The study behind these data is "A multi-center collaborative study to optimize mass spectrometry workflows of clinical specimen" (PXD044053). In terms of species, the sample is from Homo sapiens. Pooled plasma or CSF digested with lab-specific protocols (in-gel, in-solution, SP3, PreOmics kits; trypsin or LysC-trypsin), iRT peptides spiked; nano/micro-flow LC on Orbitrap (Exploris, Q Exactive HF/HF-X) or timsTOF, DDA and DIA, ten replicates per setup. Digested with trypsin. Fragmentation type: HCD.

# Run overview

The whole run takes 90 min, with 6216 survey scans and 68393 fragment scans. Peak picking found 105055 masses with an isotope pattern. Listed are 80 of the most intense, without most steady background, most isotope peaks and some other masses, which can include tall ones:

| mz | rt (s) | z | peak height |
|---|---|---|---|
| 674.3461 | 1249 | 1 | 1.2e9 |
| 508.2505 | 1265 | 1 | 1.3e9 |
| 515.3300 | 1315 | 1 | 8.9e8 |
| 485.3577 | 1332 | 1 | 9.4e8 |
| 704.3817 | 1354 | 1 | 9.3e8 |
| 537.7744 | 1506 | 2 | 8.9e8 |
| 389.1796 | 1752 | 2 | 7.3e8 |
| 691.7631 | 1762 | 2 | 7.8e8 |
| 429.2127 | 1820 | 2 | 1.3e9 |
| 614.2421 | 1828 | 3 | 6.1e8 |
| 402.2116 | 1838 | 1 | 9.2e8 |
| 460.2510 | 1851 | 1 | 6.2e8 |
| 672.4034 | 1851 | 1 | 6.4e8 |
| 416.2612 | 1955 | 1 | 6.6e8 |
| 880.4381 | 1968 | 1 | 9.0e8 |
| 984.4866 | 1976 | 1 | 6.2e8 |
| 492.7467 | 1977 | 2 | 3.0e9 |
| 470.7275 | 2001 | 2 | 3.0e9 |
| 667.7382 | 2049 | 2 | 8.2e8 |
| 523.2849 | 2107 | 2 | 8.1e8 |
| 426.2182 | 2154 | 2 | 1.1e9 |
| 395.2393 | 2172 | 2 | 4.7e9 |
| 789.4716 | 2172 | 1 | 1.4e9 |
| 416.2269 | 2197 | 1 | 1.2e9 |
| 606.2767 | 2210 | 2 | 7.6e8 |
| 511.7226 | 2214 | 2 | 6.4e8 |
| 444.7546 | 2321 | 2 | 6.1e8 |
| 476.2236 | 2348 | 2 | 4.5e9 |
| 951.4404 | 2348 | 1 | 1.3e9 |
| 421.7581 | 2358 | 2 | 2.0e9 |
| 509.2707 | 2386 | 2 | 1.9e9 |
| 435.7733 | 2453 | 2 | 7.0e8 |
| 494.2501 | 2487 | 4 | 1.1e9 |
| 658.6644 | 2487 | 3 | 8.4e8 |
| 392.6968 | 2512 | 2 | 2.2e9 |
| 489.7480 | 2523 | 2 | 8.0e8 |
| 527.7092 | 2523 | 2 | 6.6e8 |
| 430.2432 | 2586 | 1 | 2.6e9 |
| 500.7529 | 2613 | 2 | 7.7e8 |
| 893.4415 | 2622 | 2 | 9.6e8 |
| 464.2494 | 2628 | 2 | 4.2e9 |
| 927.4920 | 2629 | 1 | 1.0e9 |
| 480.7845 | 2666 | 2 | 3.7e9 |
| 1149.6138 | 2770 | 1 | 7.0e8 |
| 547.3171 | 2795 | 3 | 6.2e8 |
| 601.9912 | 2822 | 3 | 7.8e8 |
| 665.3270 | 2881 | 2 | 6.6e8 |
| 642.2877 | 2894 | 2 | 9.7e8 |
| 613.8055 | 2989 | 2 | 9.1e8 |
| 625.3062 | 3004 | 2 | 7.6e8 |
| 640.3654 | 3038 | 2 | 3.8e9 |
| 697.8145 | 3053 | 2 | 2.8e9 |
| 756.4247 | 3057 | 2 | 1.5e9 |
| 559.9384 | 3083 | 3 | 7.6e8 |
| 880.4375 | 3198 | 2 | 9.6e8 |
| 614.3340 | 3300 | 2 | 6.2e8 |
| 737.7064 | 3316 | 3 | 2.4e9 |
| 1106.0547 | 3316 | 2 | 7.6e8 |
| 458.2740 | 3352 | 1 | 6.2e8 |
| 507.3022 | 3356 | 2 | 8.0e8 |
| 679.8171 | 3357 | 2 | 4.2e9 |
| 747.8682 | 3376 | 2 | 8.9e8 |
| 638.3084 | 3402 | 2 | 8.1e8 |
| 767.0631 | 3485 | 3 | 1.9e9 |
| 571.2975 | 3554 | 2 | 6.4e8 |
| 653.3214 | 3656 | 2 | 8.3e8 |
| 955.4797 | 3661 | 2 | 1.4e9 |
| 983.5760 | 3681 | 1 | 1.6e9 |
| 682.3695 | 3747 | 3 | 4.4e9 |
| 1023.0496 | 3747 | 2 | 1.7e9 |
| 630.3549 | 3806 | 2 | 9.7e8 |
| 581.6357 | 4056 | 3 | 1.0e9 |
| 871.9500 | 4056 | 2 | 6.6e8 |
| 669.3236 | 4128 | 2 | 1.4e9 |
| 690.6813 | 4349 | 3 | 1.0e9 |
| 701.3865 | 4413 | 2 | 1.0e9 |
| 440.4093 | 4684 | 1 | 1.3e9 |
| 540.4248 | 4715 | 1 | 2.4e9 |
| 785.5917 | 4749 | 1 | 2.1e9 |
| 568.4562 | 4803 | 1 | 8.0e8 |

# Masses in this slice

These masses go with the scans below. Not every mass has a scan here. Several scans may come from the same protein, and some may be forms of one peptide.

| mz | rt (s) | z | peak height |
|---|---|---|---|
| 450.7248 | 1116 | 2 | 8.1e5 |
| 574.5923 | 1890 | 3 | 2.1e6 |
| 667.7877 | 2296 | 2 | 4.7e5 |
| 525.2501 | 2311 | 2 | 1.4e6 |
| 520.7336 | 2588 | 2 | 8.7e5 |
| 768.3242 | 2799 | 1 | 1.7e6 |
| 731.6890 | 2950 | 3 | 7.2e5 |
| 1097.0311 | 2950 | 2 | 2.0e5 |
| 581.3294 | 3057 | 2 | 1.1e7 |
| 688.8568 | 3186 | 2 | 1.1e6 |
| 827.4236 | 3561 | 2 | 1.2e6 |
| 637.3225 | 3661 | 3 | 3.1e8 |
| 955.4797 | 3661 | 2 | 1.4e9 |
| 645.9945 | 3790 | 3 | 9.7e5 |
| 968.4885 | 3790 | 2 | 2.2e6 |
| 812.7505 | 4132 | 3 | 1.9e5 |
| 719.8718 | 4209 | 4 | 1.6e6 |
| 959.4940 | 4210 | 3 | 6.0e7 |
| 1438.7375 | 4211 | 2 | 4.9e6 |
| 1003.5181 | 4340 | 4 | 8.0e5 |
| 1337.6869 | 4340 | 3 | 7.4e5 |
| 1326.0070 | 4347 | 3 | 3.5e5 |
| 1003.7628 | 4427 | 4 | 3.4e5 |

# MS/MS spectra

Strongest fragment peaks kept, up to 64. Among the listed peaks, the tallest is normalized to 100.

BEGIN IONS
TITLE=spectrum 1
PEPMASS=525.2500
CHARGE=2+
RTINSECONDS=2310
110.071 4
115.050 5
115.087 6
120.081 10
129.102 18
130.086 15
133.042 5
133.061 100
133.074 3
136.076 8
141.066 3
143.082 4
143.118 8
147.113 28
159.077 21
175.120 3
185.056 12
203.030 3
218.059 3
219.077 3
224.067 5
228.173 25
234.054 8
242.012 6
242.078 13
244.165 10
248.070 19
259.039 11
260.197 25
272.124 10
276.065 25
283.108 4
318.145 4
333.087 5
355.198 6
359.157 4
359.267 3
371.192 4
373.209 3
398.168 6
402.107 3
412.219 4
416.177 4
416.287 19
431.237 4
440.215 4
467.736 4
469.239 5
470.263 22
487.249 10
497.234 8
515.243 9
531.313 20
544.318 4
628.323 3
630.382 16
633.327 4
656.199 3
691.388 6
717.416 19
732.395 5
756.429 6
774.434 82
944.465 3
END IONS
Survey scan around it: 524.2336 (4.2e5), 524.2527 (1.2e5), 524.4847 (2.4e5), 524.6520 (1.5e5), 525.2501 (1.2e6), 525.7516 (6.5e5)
Match: DC[+57.0215]GSVDGVIK
Confidence: near certain
Runners-up: none
Annotated peaks: 774.434 -> y8, 147.113 -> y1, 260.197 -> y2, 276.065 -> b2, 531.313 -> y5, 416.287 -> y4, 248.070 -> a2, 717.416 -> y7, 129.102 -> y1-H2O, 630.382 -> y6, 130.086 -> y1-NH3, 272.124 -> int(VDG), 756.429 -> y8-H2O, 133.042 -> Imm-C(cam), 333.087 -> b3, 371.192 -> int(VDGV), 467.736 -> y9²⁺, 359.157 -> int(GSVD), 402.107 -> b4-H2O, 359.267 -> y3

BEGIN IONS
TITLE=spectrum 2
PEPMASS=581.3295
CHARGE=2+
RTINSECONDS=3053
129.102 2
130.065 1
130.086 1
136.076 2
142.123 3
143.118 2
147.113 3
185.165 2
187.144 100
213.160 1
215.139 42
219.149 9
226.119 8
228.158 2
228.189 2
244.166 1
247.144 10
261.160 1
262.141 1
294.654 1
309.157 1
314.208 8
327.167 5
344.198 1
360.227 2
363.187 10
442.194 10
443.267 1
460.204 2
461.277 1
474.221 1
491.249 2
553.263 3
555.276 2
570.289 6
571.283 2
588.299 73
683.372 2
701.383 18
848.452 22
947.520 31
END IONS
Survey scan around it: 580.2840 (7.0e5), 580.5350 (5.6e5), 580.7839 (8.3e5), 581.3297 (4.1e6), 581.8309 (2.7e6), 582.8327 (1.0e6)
Match: TIVFLPQTDK
Confidence: near certain
Runners-up: none
Annotated peaks: 187.144 -> a2, 588.299 -> y5, 215.139 -> b2, 947.520 -> y8, 848.452 -> y7, 701.383 -> y6, 247.144 -> int(VF), 363.187 -> y3, 442.194 -> int(PQTD), 219.149 -> int(VF-CO), 226.119 -> int(PQ), 314.208 -> b3, 570.289 -> y5-H2O, 327.167 -> int(PQT), 147.113 -> y1, 129.102 -> y1-H2O, 491.249 -> y4, 683.372 -> y6-H2O, 360.227 -> int(IVF), 185.165 -> int(IV-CO), 474.221 -> y4-NH3, 461.277 -> b4, 443.267 -> b4-H2O, 294.654 -> y5²⁺, 130.086 -> y1-NH3, 309.157 -> int(PQT-H2O), 262.141 -> y2, 261.160 -> int(FL), 213.160 -> int(IV)

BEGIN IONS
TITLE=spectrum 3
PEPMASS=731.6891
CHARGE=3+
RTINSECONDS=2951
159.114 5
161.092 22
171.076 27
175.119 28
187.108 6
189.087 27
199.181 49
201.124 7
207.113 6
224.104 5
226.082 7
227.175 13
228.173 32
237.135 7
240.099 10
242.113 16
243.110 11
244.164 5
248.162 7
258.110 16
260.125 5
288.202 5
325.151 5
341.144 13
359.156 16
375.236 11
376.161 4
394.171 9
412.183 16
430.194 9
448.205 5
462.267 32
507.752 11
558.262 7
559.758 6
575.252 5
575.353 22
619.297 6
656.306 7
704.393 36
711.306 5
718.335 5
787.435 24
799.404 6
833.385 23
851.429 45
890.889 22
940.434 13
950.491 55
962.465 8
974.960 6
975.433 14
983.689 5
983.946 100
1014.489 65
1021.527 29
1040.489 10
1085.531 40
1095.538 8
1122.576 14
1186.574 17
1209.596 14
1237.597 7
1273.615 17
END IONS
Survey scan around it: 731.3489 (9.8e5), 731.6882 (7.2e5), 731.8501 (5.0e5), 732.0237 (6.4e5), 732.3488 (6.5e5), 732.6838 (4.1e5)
Match: VTITADESTSTAYM[+15.9949]ELSSLR picked at isotope +2
Confidence: near certain
Runners-up: none
Annotated peaks: 1014.489 -> y8, 950.491 -> y8-CH4SO, 851.429 -> y7, 1085.531 -> y9, 704.393 -> y6, 462.267 -> y4, 1021.527 -> y9-CH4SO, 175.119 -> y1, 787.435 -> y7-CH4SO, 575.353 -> y5, 1273.615 -> y11, 1186.574 -> y10, 242.113 -> int(STA-H2O), 1122.576 -> y10-CH4SO, 375.236 -> y3, 507.752 -> y8²⁺, 201.124 -> b2, 288.202 -> y2, 260.125 -> int(STA)

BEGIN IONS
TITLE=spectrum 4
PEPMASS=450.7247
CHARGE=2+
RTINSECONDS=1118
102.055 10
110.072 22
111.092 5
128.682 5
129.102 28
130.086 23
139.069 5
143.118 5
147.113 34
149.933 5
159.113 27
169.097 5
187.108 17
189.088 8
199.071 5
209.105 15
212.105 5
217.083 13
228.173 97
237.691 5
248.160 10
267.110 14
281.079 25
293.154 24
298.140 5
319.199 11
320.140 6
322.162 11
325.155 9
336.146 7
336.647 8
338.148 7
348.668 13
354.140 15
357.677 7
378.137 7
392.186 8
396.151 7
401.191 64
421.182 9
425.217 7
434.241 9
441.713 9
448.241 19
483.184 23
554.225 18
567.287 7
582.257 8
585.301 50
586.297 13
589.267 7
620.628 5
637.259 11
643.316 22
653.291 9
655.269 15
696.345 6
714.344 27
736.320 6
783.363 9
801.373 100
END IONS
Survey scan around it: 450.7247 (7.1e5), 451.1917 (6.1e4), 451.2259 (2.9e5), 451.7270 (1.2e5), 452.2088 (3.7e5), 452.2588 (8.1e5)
Match: VSEHEATK
Confidence: near certain
Runners-up: none
Annotated peaks: 801.373 -> y7, 401.191 -> y7²⁺, 585.301 -> y5, 147.113 -> y1, 129.102 -> y1-H2O, 159.113 -> a2, 714.344 -> y6, 293.154 -> y5²⁺, 130.086 -> y1-NH3, 483.184 -> int(SEHE), 110.072 -> Imm-H, 448.241 -> y4, 187.108 -> b2, 354.140 -> int(SEH), 267.110 -> int(EH), 348.668 -> y6-H2O²⁺, 217.083 -> int(SE), 319.199 -> y3, 102.055 -> Imm-E, 248.160 -> y2, 653.291 -> b6, 783.363 -> y7-H2O, 189.088 -> int(SE-CO), 392.186 -> y7-H2O²⁺, 582.257 -> b5, 567.287 -> y5-H2O, 396.151 -> int(EHE), 357.677 -> y6²⁺, 338.148 -> int(HEA), 199.071 -> int(SE-H2O), 298.140 -> b3-H2O, 169.097 -> b2-H2O

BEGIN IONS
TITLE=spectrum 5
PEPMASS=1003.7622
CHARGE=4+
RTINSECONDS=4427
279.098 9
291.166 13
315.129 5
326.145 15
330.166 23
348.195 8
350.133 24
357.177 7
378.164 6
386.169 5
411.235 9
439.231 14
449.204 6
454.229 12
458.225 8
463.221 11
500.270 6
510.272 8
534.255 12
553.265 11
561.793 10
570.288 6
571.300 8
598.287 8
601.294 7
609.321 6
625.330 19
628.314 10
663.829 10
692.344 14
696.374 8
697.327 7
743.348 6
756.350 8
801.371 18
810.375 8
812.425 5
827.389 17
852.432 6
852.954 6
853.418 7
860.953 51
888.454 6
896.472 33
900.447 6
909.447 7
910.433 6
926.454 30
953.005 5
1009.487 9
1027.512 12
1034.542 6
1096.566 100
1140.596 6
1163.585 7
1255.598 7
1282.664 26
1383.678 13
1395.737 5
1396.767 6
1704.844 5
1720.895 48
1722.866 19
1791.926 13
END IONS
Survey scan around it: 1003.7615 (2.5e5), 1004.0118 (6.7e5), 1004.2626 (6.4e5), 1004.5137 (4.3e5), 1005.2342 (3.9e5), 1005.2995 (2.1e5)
Match: AIAANEADAVTLDAGLVYDAYLAPNNLK[+58.0055]PVVAEFYGSK
Confidence: likely
Runners-up: none
Annotated peaks: 1096.566 -> y10, 860.953 -> y15²⁺, 1720.895 -> y15, 896.472 -> y16²⁺, 926.454 -> b10, 1282.664 -> y11, 350.133 -> int(YDA), 330.166 -> int(TLD), 625.330 -> int(PNNLK[+58.0055]), 801.371 -> y7, 827.389 -> b9, 326.145 -> int(PNN), 439.231 -> int(PNNL), 291.166 -> y3, 1791.926 -> y16, 1383.678 -> b15, 1027.512 -> b11, 454.229 -> y4, 463.221 -> int(DAYL), 553.265 -> b6-NH3, 279.098 -> int(YD), 1009.487 -> b11-H2O, 348.195 -> int(AYL), 756.350 -> b8, 810.375 -> b9-NH3, 357.177 -> int(ADAV), 601.294 -> y5, 909.447 -> b10-NH3, 1255.598 -> b13, 500.270 -> y9²⁺, 570.288 -> b6, 378.164 -> int(VYD), 852.432 -> y15-NH3²⁺, 1140.596 -> b12, 1034.542 -> y18²⁺, 449.204 -> int(VYDA), 900.447 -> y8, 315.129 -> int(ANE), 953.005 -> y17²⁺, 1395.737 -> y12, 386.169 -> int(AANE), 812.425 -> y14²⁺

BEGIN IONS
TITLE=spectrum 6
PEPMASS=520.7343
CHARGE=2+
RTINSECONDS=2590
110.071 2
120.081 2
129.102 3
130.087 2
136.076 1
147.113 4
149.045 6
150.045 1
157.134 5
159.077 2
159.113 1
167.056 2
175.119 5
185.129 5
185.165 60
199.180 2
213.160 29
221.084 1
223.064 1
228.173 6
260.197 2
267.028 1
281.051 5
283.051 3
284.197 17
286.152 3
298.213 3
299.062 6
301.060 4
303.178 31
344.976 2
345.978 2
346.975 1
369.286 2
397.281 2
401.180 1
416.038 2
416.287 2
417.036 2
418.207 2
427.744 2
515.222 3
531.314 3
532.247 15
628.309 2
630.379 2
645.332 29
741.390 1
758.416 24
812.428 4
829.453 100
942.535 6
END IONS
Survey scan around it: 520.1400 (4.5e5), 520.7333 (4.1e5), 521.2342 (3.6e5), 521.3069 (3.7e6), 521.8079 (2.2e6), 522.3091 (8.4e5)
Match: DC[+47.9847]GSVDGVIK
Confidence: toss-up
Runners-up: none
Annotated peaks: 147.113 -> y1, 531.314 -> y5, 129.102 -> y1-H2O, 130.087 -> y1-NH3, 260.197 -> y2, 630.379 -> y6, 416.287 -> y4, 267.028 -> b2

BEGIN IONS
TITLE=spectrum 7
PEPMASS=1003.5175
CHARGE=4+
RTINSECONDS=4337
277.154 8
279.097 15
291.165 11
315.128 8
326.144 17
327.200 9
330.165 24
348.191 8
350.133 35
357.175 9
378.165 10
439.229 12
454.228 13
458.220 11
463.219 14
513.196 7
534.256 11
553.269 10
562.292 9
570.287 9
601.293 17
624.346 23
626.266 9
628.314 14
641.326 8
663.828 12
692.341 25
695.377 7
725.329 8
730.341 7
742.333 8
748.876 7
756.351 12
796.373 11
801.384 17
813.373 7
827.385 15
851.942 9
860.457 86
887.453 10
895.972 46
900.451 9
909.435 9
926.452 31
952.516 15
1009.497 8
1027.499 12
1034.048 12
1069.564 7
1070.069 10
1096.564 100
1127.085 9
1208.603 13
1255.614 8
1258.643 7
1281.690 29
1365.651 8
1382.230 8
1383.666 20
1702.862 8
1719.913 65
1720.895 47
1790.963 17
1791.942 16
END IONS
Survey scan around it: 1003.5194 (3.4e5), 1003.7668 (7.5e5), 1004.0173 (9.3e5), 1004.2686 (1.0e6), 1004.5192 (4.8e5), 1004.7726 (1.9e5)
Match: AIAANEADAVTLDAGLVYDAYLAPNNLK[+57.0215]PVVAEFYGSK
Confidence: very likely
Runners-up: none
Annotated peaks: 1096.564 -> y10, 860.457 -> y15²⁺, 1719.913 -> y15, 895.972 -> y16²⁺, 350.133 -> int(YDA), 926.452 -> b10, 1281.690 -> y11, 330.165 -> int(TLD), 624.346 -> int(PNNLK[+57.0215]), 1383.666 -> b15, 601.293 -> y5, 1790.963 -> y16, 801.384 -> y7, 326.144 -> int(PNN), 827.385 -> b9, 279.097 -> int(YD), 952.516 -> y17²⁺, 463.219 -> int(DAYL), 1208.603 -> y21²⁺, 454.228 -> y4, 1027.499 -> b11, 756.351 -> b8, 1034.048 -> y18²⁺, 439.229 -> int(PNNL), 291.165 -> y3, 1070.069 -> y19²⁺ 13C, 378.165 -> int(VYD), 553.269 -> b6-NH3, 887.453 -> y16-NH3²⁺, 900.451 -> y8, 570.287 -> b6, 1127.085 -> y20²⁺, 909.435 -> b10-NH3, 327.200 -> b4, 357.175 -> int(ADAV), 851.942 -> y15-NH3²⁺, 315.128 -> int(ANE), 1365.651 -> b15-H2O, 641.326 -> b7, 277.154 -> int(YL), 1255.614 -> b13, 1009.497 -> b11-H2O, 1702.862 -> y15-NH3, 348.191 -> int(AYL), 730.341 -> y6, 513.196 -> int(YDAY), 1069.564 -> y19²⁺

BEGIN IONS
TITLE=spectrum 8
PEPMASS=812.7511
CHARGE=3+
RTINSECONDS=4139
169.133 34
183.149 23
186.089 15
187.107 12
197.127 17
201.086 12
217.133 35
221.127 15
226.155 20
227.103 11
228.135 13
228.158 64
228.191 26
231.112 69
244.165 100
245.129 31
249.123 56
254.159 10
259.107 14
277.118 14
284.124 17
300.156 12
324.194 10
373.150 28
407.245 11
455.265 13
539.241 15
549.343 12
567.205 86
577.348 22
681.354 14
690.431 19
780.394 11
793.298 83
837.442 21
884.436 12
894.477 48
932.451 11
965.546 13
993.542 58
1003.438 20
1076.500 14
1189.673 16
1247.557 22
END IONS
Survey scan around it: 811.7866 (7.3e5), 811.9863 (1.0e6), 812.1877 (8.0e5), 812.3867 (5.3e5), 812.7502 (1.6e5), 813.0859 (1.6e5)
Match: AVVHGILM[+15.9949]GVPVPFPIPEPDGC[+47.9847]K
Confidence: long shot
Runners-up: none
Annotated peaks: 567.205 -> y5, 793.298 -> y7, 993.542 -> b10, 894.477 -> b9, 577.348 -> b6, 1247.557 -> y11, 1003.438 -> y9, 690.431 -> b7, 1189.673 -> b12, 681.354 -> int(PFPIPE), 455.265 -> int(PFPI), 407.245 -> b4

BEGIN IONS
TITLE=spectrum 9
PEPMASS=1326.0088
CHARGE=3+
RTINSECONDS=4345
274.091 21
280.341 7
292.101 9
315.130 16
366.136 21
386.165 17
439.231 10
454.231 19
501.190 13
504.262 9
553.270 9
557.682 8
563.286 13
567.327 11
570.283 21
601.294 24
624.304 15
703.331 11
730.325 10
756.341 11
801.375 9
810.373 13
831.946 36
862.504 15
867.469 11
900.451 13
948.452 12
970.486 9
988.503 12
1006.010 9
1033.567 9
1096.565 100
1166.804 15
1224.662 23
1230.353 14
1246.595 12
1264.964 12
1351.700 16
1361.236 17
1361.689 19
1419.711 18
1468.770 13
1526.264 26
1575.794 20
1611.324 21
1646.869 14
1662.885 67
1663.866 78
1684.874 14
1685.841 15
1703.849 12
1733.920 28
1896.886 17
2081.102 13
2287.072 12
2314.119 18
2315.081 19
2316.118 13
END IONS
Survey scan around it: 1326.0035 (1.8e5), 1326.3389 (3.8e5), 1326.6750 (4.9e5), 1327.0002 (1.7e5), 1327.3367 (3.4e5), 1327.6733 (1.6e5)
Match: AIAANEADAVTLDAGLVYDAYLAPNNLKPVVAEFYGSK with a sodium ion in place of a proton (+21.982 Da) (unlocalised)
Confidence: toss-up
Runners-up: none
Annotated peaks: 1096.565 -> y10, 1662.885 -> y15, 831.946 -> y15²⁺, 1733.920 -> y16, 601.294 -> y5, 1224.662 -> y11, 570.283 -> b6, 454.231 -> y4, 2314.119 -> b23, 386.165 -> int(AANE), 315.130 -> int(ANE), 624.304 -> b7-NH3, 2081.102 -> y19, 900.451 -> y8, 1703.849 -> y32²⁺, 867.469 -> y16²⁺, 567.327 -> int(PNNLK), 439.231 -> int(PNNL), 801.375 -> y7

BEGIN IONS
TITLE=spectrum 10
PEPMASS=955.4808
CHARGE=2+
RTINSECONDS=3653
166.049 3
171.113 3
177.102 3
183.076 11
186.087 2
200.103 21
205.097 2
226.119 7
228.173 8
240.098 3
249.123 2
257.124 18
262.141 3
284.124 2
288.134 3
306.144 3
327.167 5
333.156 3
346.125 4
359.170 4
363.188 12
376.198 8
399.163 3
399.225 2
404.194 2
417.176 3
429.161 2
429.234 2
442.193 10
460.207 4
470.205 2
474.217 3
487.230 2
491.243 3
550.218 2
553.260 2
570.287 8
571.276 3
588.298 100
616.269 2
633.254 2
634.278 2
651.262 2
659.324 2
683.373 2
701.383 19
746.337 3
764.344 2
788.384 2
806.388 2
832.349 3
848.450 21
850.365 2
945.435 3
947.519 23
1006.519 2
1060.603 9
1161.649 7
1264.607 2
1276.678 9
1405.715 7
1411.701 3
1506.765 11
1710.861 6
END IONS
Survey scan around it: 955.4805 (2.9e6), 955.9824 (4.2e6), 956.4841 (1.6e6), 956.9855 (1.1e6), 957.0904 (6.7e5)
Relative to scan 2, this peptide measures about 748.30 Da heavier. The peaks in common include that scan's y2, y3, y4, y5, y6, y7 and y8.
Match: AQGFTEDTIVFLPQTDK
Confidence: near certain
Runners-up: none
Annotated peaks: 588.298 -> y5, 947.519 -> y8, 848.450 -> y7, 200.103 -> b2, 701.383 -> y6, 257.124 -> b3, 363.188 -> y3, 1506.765 -> y13, 183.076 -> b2-NH3, 442.193 -> int(PQTD), 1276.678 -> y11, 1060.603 -> y9, 570.287 -> y5-H2O, 376.198 -> a4, 1161.649 -> y10, 1405.715 -> y12, 226.119 -> int(PQ), 1710.861 -> y15, 327.167 -> int(PQT), 346.125 -> int(TED), 306.144 -> int(GFT), 262.141 -> y2, 832.349 -> b8-H2O, 240.098 -> b3-NH3, 288.134 -> int(GFT-H2O), 945.435 -> b9-H2O, 177.102 -> int(GF-CO), 571.276 -> y5-NH3, 474.217 -> y4-NH3, 333.156 -> int(QGF), 491.243 -> y4, 683.373 -> y6-H2O, 850.365 -> b8, 429.234 -> int(DTIV), 186.087 -> int(QG), 404.194 -> b4, 205.097 -> int(GF), 616.269 -> b6-H2O, 634.278 -> b6, 249.123 -> int(FT), 487.230 -> b5-H2O

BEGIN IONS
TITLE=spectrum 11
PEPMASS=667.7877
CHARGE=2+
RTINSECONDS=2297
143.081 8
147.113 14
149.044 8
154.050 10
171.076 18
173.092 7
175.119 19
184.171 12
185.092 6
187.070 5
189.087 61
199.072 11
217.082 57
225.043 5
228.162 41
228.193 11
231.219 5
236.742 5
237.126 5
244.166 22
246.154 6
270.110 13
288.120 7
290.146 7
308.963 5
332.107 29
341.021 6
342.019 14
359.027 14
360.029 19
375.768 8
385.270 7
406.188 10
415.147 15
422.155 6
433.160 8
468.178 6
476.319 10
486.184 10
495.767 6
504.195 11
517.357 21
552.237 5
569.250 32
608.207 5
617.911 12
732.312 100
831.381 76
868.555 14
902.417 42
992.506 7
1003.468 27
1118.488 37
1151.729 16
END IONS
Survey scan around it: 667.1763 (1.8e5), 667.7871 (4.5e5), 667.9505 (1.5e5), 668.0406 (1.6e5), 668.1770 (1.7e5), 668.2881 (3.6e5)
Match: SEDTAVYYC[+57.0215]AR
Confidence: near certain
Runners-up: none
Annotated peaks: 732.312 -> y5, 831.381 -> y6, 189.087 -> a2, 217.082 -> b2, 902.417 -> y7, 1118.488 -> y9, 569.250 -> y4, 332.107 -> b3, 1003.468 -> y8, 175.119 -> y1, 415.147 -> b4-H2O, 270.110 -> int(DTA-H2O), 504.195 -> b5, 199.072 -> b2-H2O, 486.184 -> b5-H2O, 406.188 -> y3, 433.160 -> b4, 288.120 -> int(DTA), 173.092 -> int(TA), 246.154 -> y2

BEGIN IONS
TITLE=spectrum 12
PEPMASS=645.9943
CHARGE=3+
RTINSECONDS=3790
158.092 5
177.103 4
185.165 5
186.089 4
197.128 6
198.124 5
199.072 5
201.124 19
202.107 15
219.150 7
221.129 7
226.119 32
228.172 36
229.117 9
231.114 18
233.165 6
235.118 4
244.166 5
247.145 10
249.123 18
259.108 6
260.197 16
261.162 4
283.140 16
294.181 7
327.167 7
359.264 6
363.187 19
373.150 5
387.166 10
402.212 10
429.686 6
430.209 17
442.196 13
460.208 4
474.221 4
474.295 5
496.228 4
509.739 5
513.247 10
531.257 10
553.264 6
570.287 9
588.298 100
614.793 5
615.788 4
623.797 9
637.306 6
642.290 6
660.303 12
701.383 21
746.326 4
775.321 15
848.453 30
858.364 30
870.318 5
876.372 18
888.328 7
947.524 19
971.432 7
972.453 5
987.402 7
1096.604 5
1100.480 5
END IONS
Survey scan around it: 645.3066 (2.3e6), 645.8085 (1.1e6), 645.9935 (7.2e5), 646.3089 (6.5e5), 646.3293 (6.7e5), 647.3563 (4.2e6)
Against scan 10, this peptide measures about 26.01 Da heavier. The peaks in common include scan 10's y3, y5, y6, y7 and y8. Moved by the same mass: that scan's b2 to 226.119, b3 to 283.140, b4 to 430.209, b6 to 660.303, b8 to 876.372.
Match: [+26.0157]-AQGFTEDTIVFLPQTDK
Confidence: very likely
Runners-up: none
Annotated peaks: 588.298 -> y5, 226.119 -> b2, 858.364 -> b8-H2O, 848.453 -> y7, 701.383 -> y6, 363.187 -> y3, 947.524 -> y8, 231.114 -> int(FT-H2O), 876.372 -> b8, 249.123 -> int(FT), 430.209 -> b4, 283.140 -> b3, 775.321 -> b7, 442.196 -> int(PQTD), 660.303 -> b6, 513.247 -> b5-H2O, 247.145 -> int(VF), 402.212 -> a4, 531.257 -> b5, 570.287 -> y5-H2O, 219.150 -> int(VF-CO), 221.129 -> int(FT-CO), 327.167 -> int(PQT), 642.290 -> b6-H2O, 198.124 -> a2, 158.092 -> int(QG-CO), 474.221 -> y4-NH3, 186.089 -> int(QG)

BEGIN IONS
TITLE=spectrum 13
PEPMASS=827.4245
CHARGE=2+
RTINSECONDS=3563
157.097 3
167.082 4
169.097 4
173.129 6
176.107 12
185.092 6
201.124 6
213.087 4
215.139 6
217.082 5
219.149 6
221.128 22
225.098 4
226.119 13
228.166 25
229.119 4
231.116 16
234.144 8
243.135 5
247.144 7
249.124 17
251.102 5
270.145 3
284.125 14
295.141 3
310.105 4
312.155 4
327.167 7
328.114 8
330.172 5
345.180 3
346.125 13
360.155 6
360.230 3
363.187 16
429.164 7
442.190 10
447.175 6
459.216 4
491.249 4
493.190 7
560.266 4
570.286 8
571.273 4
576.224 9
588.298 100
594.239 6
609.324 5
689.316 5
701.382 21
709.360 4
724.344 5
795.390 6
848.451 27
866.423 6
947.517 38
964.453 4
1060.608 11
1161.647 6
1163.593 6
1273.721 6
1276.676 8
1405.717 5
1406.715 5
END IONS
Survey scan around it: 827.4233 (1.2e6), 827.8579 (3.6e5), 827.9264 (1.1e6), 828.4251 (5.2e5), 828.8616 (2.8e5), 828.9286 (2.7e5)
Compared with scan 10, this peptide measures about 256.11 Da lighter. Shared peaks include scan 10's y5, y6, y7, y8, y9, y10, y11 and y12. Shifted by that mass: scan 10's b8 to 594.239 (b5 here).
Match: FTEDTIVFLPQTDK
Confidence: near certain
Runners-up: none
Annotated peaks: 588.298 -> y5, 947.517 -> y8, 848.451 -> y7, 221.128 -> a2, 701.382 -> y6, 249.124 -> b2, 363.187 -> y3, 226.119 -> int(PQ), 346.125 -> int(TED), 1060.608 -> y9, 442.190 -> int(PQTD), 576.224 -> b5-H2O, 570.286 -> y5-H2O, 328.114 -> int(TED-H2O), 1276.676 -> y11, 493.190 -> b4, 327.167 -> int(PQT), 247.144 -> int(VF), 219.149 -> int(VF-CO), 215.139 -> int(TI), 360.155 -> b3-H2O, 594.239 -> b5, 447.175 -> int(TEDT), 1163.593 -> b10, 1161.647 -> y10, 689.316 -> b6-H2O, 217.082 -> int(DT), 1406.715 -> y12 13C, 1405.717 -> y12, 571.273 -> y5-NH3, 491.249 -> y4, 360.230 -> int(IVF), 345.180 -> y3-H2O

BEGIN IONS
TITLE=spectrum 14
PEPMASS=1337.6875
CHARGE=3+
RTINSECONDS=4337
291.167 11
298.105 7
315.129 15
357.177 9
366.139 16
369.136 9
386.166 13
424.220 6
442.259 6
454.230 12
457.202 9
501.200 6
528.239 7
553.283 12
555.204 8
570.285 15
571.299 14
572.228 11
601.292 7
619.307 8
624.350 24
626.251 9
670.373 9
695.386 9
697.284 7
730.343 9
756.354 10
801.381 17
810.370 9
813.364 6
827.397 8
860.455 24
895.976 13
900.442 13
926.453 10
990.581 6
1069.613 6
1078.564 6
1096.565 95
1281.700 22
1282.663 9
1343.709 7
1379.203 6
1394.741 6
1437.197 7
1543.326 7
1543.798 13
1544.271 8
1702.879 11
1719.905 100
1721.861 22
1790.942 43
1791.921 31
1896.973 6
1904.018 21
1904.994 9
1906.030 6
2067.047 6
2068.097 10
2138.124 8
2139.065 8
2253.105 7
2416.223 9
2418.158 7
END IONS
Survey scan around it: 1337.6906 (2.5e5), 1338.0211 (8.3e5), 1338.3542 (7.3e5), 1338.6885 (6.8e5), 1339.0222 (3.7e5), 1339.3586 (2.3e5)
Match: AIAANEADAVTLDAGLVYDAYLAPNNLK[+57.0215]PVVAEFYGSK
Confidence: toss-up
Runners-up: none
Annotated peaks: 1719.905 -> y15, 1096.565 -> y10, 1790.942 -> y16, 860.455 -> y15²⁺, 624.350 -> int(PNNLK[+57.0215]), 1281.700 -> y11, 1904.018 -> y17, 801.381 -> y7, 570.285 -> b6, 315.129 -> int(ANE), 900.442 -> y8, 895.976 -> y16²⁺, 386.166 -> int(AANE), 454.230 -> y4, 291.167 -> y3, 1702.879 -> y15-NH3, 926.453 -> b10, 756.354 -> b8, 2416.223 -> y21, 357.177 -> int(ADAV), 1904.994 -> y36-H2O²⁺, 810.370 -> b9-NH3, 730.343 -> y6, 2138.124 -> y19, 827.397 -> b9, 1543.326 -> y28²⁺, 601.292 -> y5, 1078.564 -> y10-H2O, 424.220 -> b5-NH3, 1394.741 -> y12

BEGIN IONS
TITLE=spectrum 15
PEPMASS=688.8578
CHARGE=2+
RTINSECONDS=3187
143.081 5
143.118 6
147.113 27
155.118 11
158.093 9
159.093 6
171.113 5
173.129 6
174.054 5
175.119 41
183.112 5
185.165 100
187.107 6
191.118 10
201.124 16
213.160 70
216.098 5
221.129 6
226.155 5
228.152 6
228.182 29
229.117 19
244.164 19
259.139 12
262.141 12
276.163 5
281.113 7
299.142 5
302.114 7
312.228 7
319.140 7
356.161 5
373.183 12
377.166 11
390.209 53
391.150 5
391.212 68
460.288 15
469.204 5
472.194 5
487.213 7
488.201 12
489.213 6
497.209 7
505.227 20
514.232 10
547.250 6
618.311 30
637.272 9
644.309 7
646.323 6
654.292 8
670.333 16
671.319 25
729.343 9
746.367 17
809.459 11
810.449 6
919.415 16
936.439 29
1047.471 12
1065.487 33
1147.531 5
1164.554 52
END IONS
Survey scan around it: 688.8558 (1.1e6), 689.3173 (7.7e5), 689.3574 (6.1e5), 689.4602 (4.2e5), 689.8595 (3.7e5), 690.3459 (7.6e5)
Match: LVVEW[+3.9949]QLQDDK
Confidence: very likely
Runners-up: none
Annotated peaks: 185.165 -> a2, 213.160 -> b2, 1164.554 -> y9, 1065.487 -> y8, 618.311 -> y5, 936.439 -> y7, 147.113 -> y1, 505.227 -> y4, 229.117 -> int(VE), 746.367 -> y6, 201.124 -> int(VE-CO), 919.415 -> y7-NH3, 488.201 -> y4-NH3, 262.141 -> y2, 1047.471 -> y8-H2O, 377.166 -> y3, 729.343 -> y6-NH3, 487.213 -> y4-H2O, 319.140 -> int(W[+3.9949]Q), 312.228 -> b3, 547.250 -> int(VEW[+3.9949]Q), 159.093 -> Imm-W, 1147.531 -> y9-NH3

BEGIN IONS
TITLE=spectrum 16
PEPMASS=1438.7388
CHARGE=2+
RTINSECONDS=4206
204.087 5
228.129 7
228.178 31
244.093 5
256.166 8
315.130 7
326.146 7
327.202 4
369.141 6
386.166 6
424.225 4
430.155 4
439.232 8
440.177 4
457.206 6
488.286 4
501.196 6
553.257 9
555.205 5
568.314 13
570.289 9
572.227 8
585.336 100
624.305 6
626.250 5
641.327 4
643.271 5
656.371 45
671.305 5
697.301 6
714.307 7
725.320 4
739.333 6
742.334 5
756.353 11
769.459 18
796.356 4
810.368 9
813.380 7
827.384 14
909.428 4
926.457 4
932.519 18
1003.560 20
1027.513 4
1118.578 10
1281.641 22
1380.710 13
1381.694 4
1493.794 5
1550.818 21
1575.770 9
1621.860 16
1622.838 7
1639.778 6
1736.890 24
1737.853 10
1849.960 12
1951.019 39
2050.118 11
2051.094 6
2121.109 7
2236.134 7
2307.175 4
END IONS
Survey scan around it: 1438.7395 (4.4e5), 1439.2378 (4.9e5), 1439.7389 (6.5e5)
Against scan 7, the neutral mass is about 1134.58 Da lighter. The peaks in common include that scan's b4, b6, b7, b8, b9, b10 and b11. Moved by the same mass: that scan's y15 to 585.336 (y5 here), y16 to 656.371 (y6 here).
Match: AIAANEADAVTLDAGLVYDAYLAPNNLK
Confidence: near certain
Runners-up: none
Annotated peaks: 585.336 -> y5, 656.371 -> y6, 1951.019 -> y18, 1736.890 -> y16, 1281.641 -> y11, 1550.818 -> y14, 1003.560 -> y9, 769.459 -> y7, 932.519 -> y8, 1621.860 -> y15, 827.384 -> b9, 568.314 -> y5-NH3, 1380.710 -> y12, 1849.960 -> y17, 2050.118 -> y19, 756.353 -> b8, 1118.578 -> y10, 810.368 -> b9-NH3, 553.257 -> b6-NH3, 570.289 -> b6, 439.232 -> int(PNNL), 256.166 -> b3, 2236.134 -> y21, 315.130 -> int(ANE), 326.146 -> int(PNN), 2121.109 -> y20, 739.333 -> b8-NH3, 386.166 -> int(AANE), 624.305 -> b7-NH3, 244.093 -> int(NE), 1493.794 -> y13, 327.202 -> b4, 2307.175 -> y22, 488.286 -> y4, 909.428 -> b10-NH3, 926.457 -> b10, 424.225 -> b5-NH3, 430.155 -> int(NEAD), 641.327 -> b7, 1027.513 -> b11

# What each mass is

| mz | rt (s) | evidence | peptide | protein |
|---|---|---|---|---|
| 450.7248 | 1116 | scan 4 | VSEHEATK | TF |
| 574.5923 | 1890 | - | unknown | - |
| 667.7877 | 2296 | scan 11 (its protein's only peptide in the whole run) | SEDTAVYYC[+57.0215]AR | IGHV1-69D (or a close relative) (rests on one peptide) |
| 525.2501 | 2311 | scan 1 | DC[+57.0215]GSVDGVIK | NPC2 |
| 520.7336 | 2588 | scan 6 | DC[+47.9847]GSVDGVIK (only a guess) | NPC2, if the peptide is right |
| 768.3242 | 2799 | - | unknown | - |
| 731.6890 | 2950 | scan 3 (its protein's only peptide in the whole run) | VTITADESTSTAYM[+15.9949]ELSSLR picked at isotope +2 | IGHV1-69D (rests on one peptide) |
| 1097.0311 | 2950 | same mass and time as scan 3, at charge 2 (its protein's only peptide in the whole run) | VTITADESTSTAYM[+15.9949]ELSSLR picked at isotope +2 | IGHV1-69D (rests on one peptide) |
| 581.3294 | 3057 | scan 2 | TIVFLPQTDK | PTGDS |
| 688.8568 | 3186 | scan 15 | LVVEW[+3.9949]QLQDDK | NPC2 |
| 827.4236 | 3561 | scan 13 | FTEDTIVFLPQTDK | PTGDS |
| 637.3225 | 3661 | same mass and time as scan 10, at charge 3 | AQGFTEDTIVFLPQTDK | PTGDS |
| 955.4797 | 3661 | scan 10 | AQGFTEDTIVFLPQTDK | PTGDS |
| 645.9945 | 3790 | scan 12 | [+26.0157]-AQGFTEDTIVFLPQTDK | PTGDS |
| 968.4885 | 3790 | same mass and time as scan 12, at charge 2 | [+26.0157]-AQGFTEDTIVFLPQTDK | PTGDS |
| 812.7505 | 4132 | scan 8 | AVVHGILM[+15.9949]GVPVPFPIPEPDGC[+47.9847]K (only a guess) | NPC2, if the peptide is right |
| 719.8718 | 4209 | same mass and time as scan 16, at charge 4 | AIAANEADAVTLDAGLVYDAYLAPNNLK | TF |
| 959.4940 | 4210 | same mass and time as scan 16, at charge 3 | AIAANEADAVTLDAGLVYDAYLAPNNLK | TF |
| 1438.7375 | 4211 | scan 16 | AIAANEADAVTLDAGLVYDAYLAPNNLK | TF |
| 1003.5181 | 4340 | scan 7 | AIAANEADAVTLDAGLVYDAYLAPNNLK[+57.0215]PVVAEFYGSK | TF |
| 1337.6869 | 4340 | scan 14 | AIAANEADAVTLDAGLVYDAYLAPNNLK[+57.0215]PVVAEFYGSK (only a guess) | TF, if the peptide is right |
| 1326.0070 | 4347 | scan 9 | AIAANEADAVTLDAGLVYDAYLAPNNLKPVVAEFYGSK with a sodium ion in place of a proton (+21.982 Da) (unlocalised) (only a guess) | TF, if the peptide is right |
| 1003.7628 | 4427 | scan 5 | AIAANEADAVTLDAGLVYDAYLAPNNLK[+58.0055]PVVAEFYGSK (uncertain) | TF, if the peptide is right |

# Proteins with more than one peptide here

- Scans 1 and 15: 2 peptides of NPC intracellular cholesterol transporter 2 (NPC2, P61916). These scans cover residues 26-35 and 124-134 of its 151 residues. Scans 6 and 8 may belong here too.
- Scans 2, 10, 12 and 13: 3 peptides of Prostaglandin-H2 D-isomerase (PTGDS, P41222). These scans cover residues 169-185 of its 190 residues.
- Scans 3 and 11: 2 peptides of Immunoglobulin heavy variable 1-69D (IGHV1-69D, A0A0B4J2H0). These scans cover residues 87-117 of its 117 residues. 1 of the peptides could also come from a close relative.
- Scans 4, 7 and 16: 3 peptides of Serotransferrin (TF, P02787). These scans cover residues 30-37 and 70-107 of its 698 residues. Scans 5, 9 and 14 may belong here too.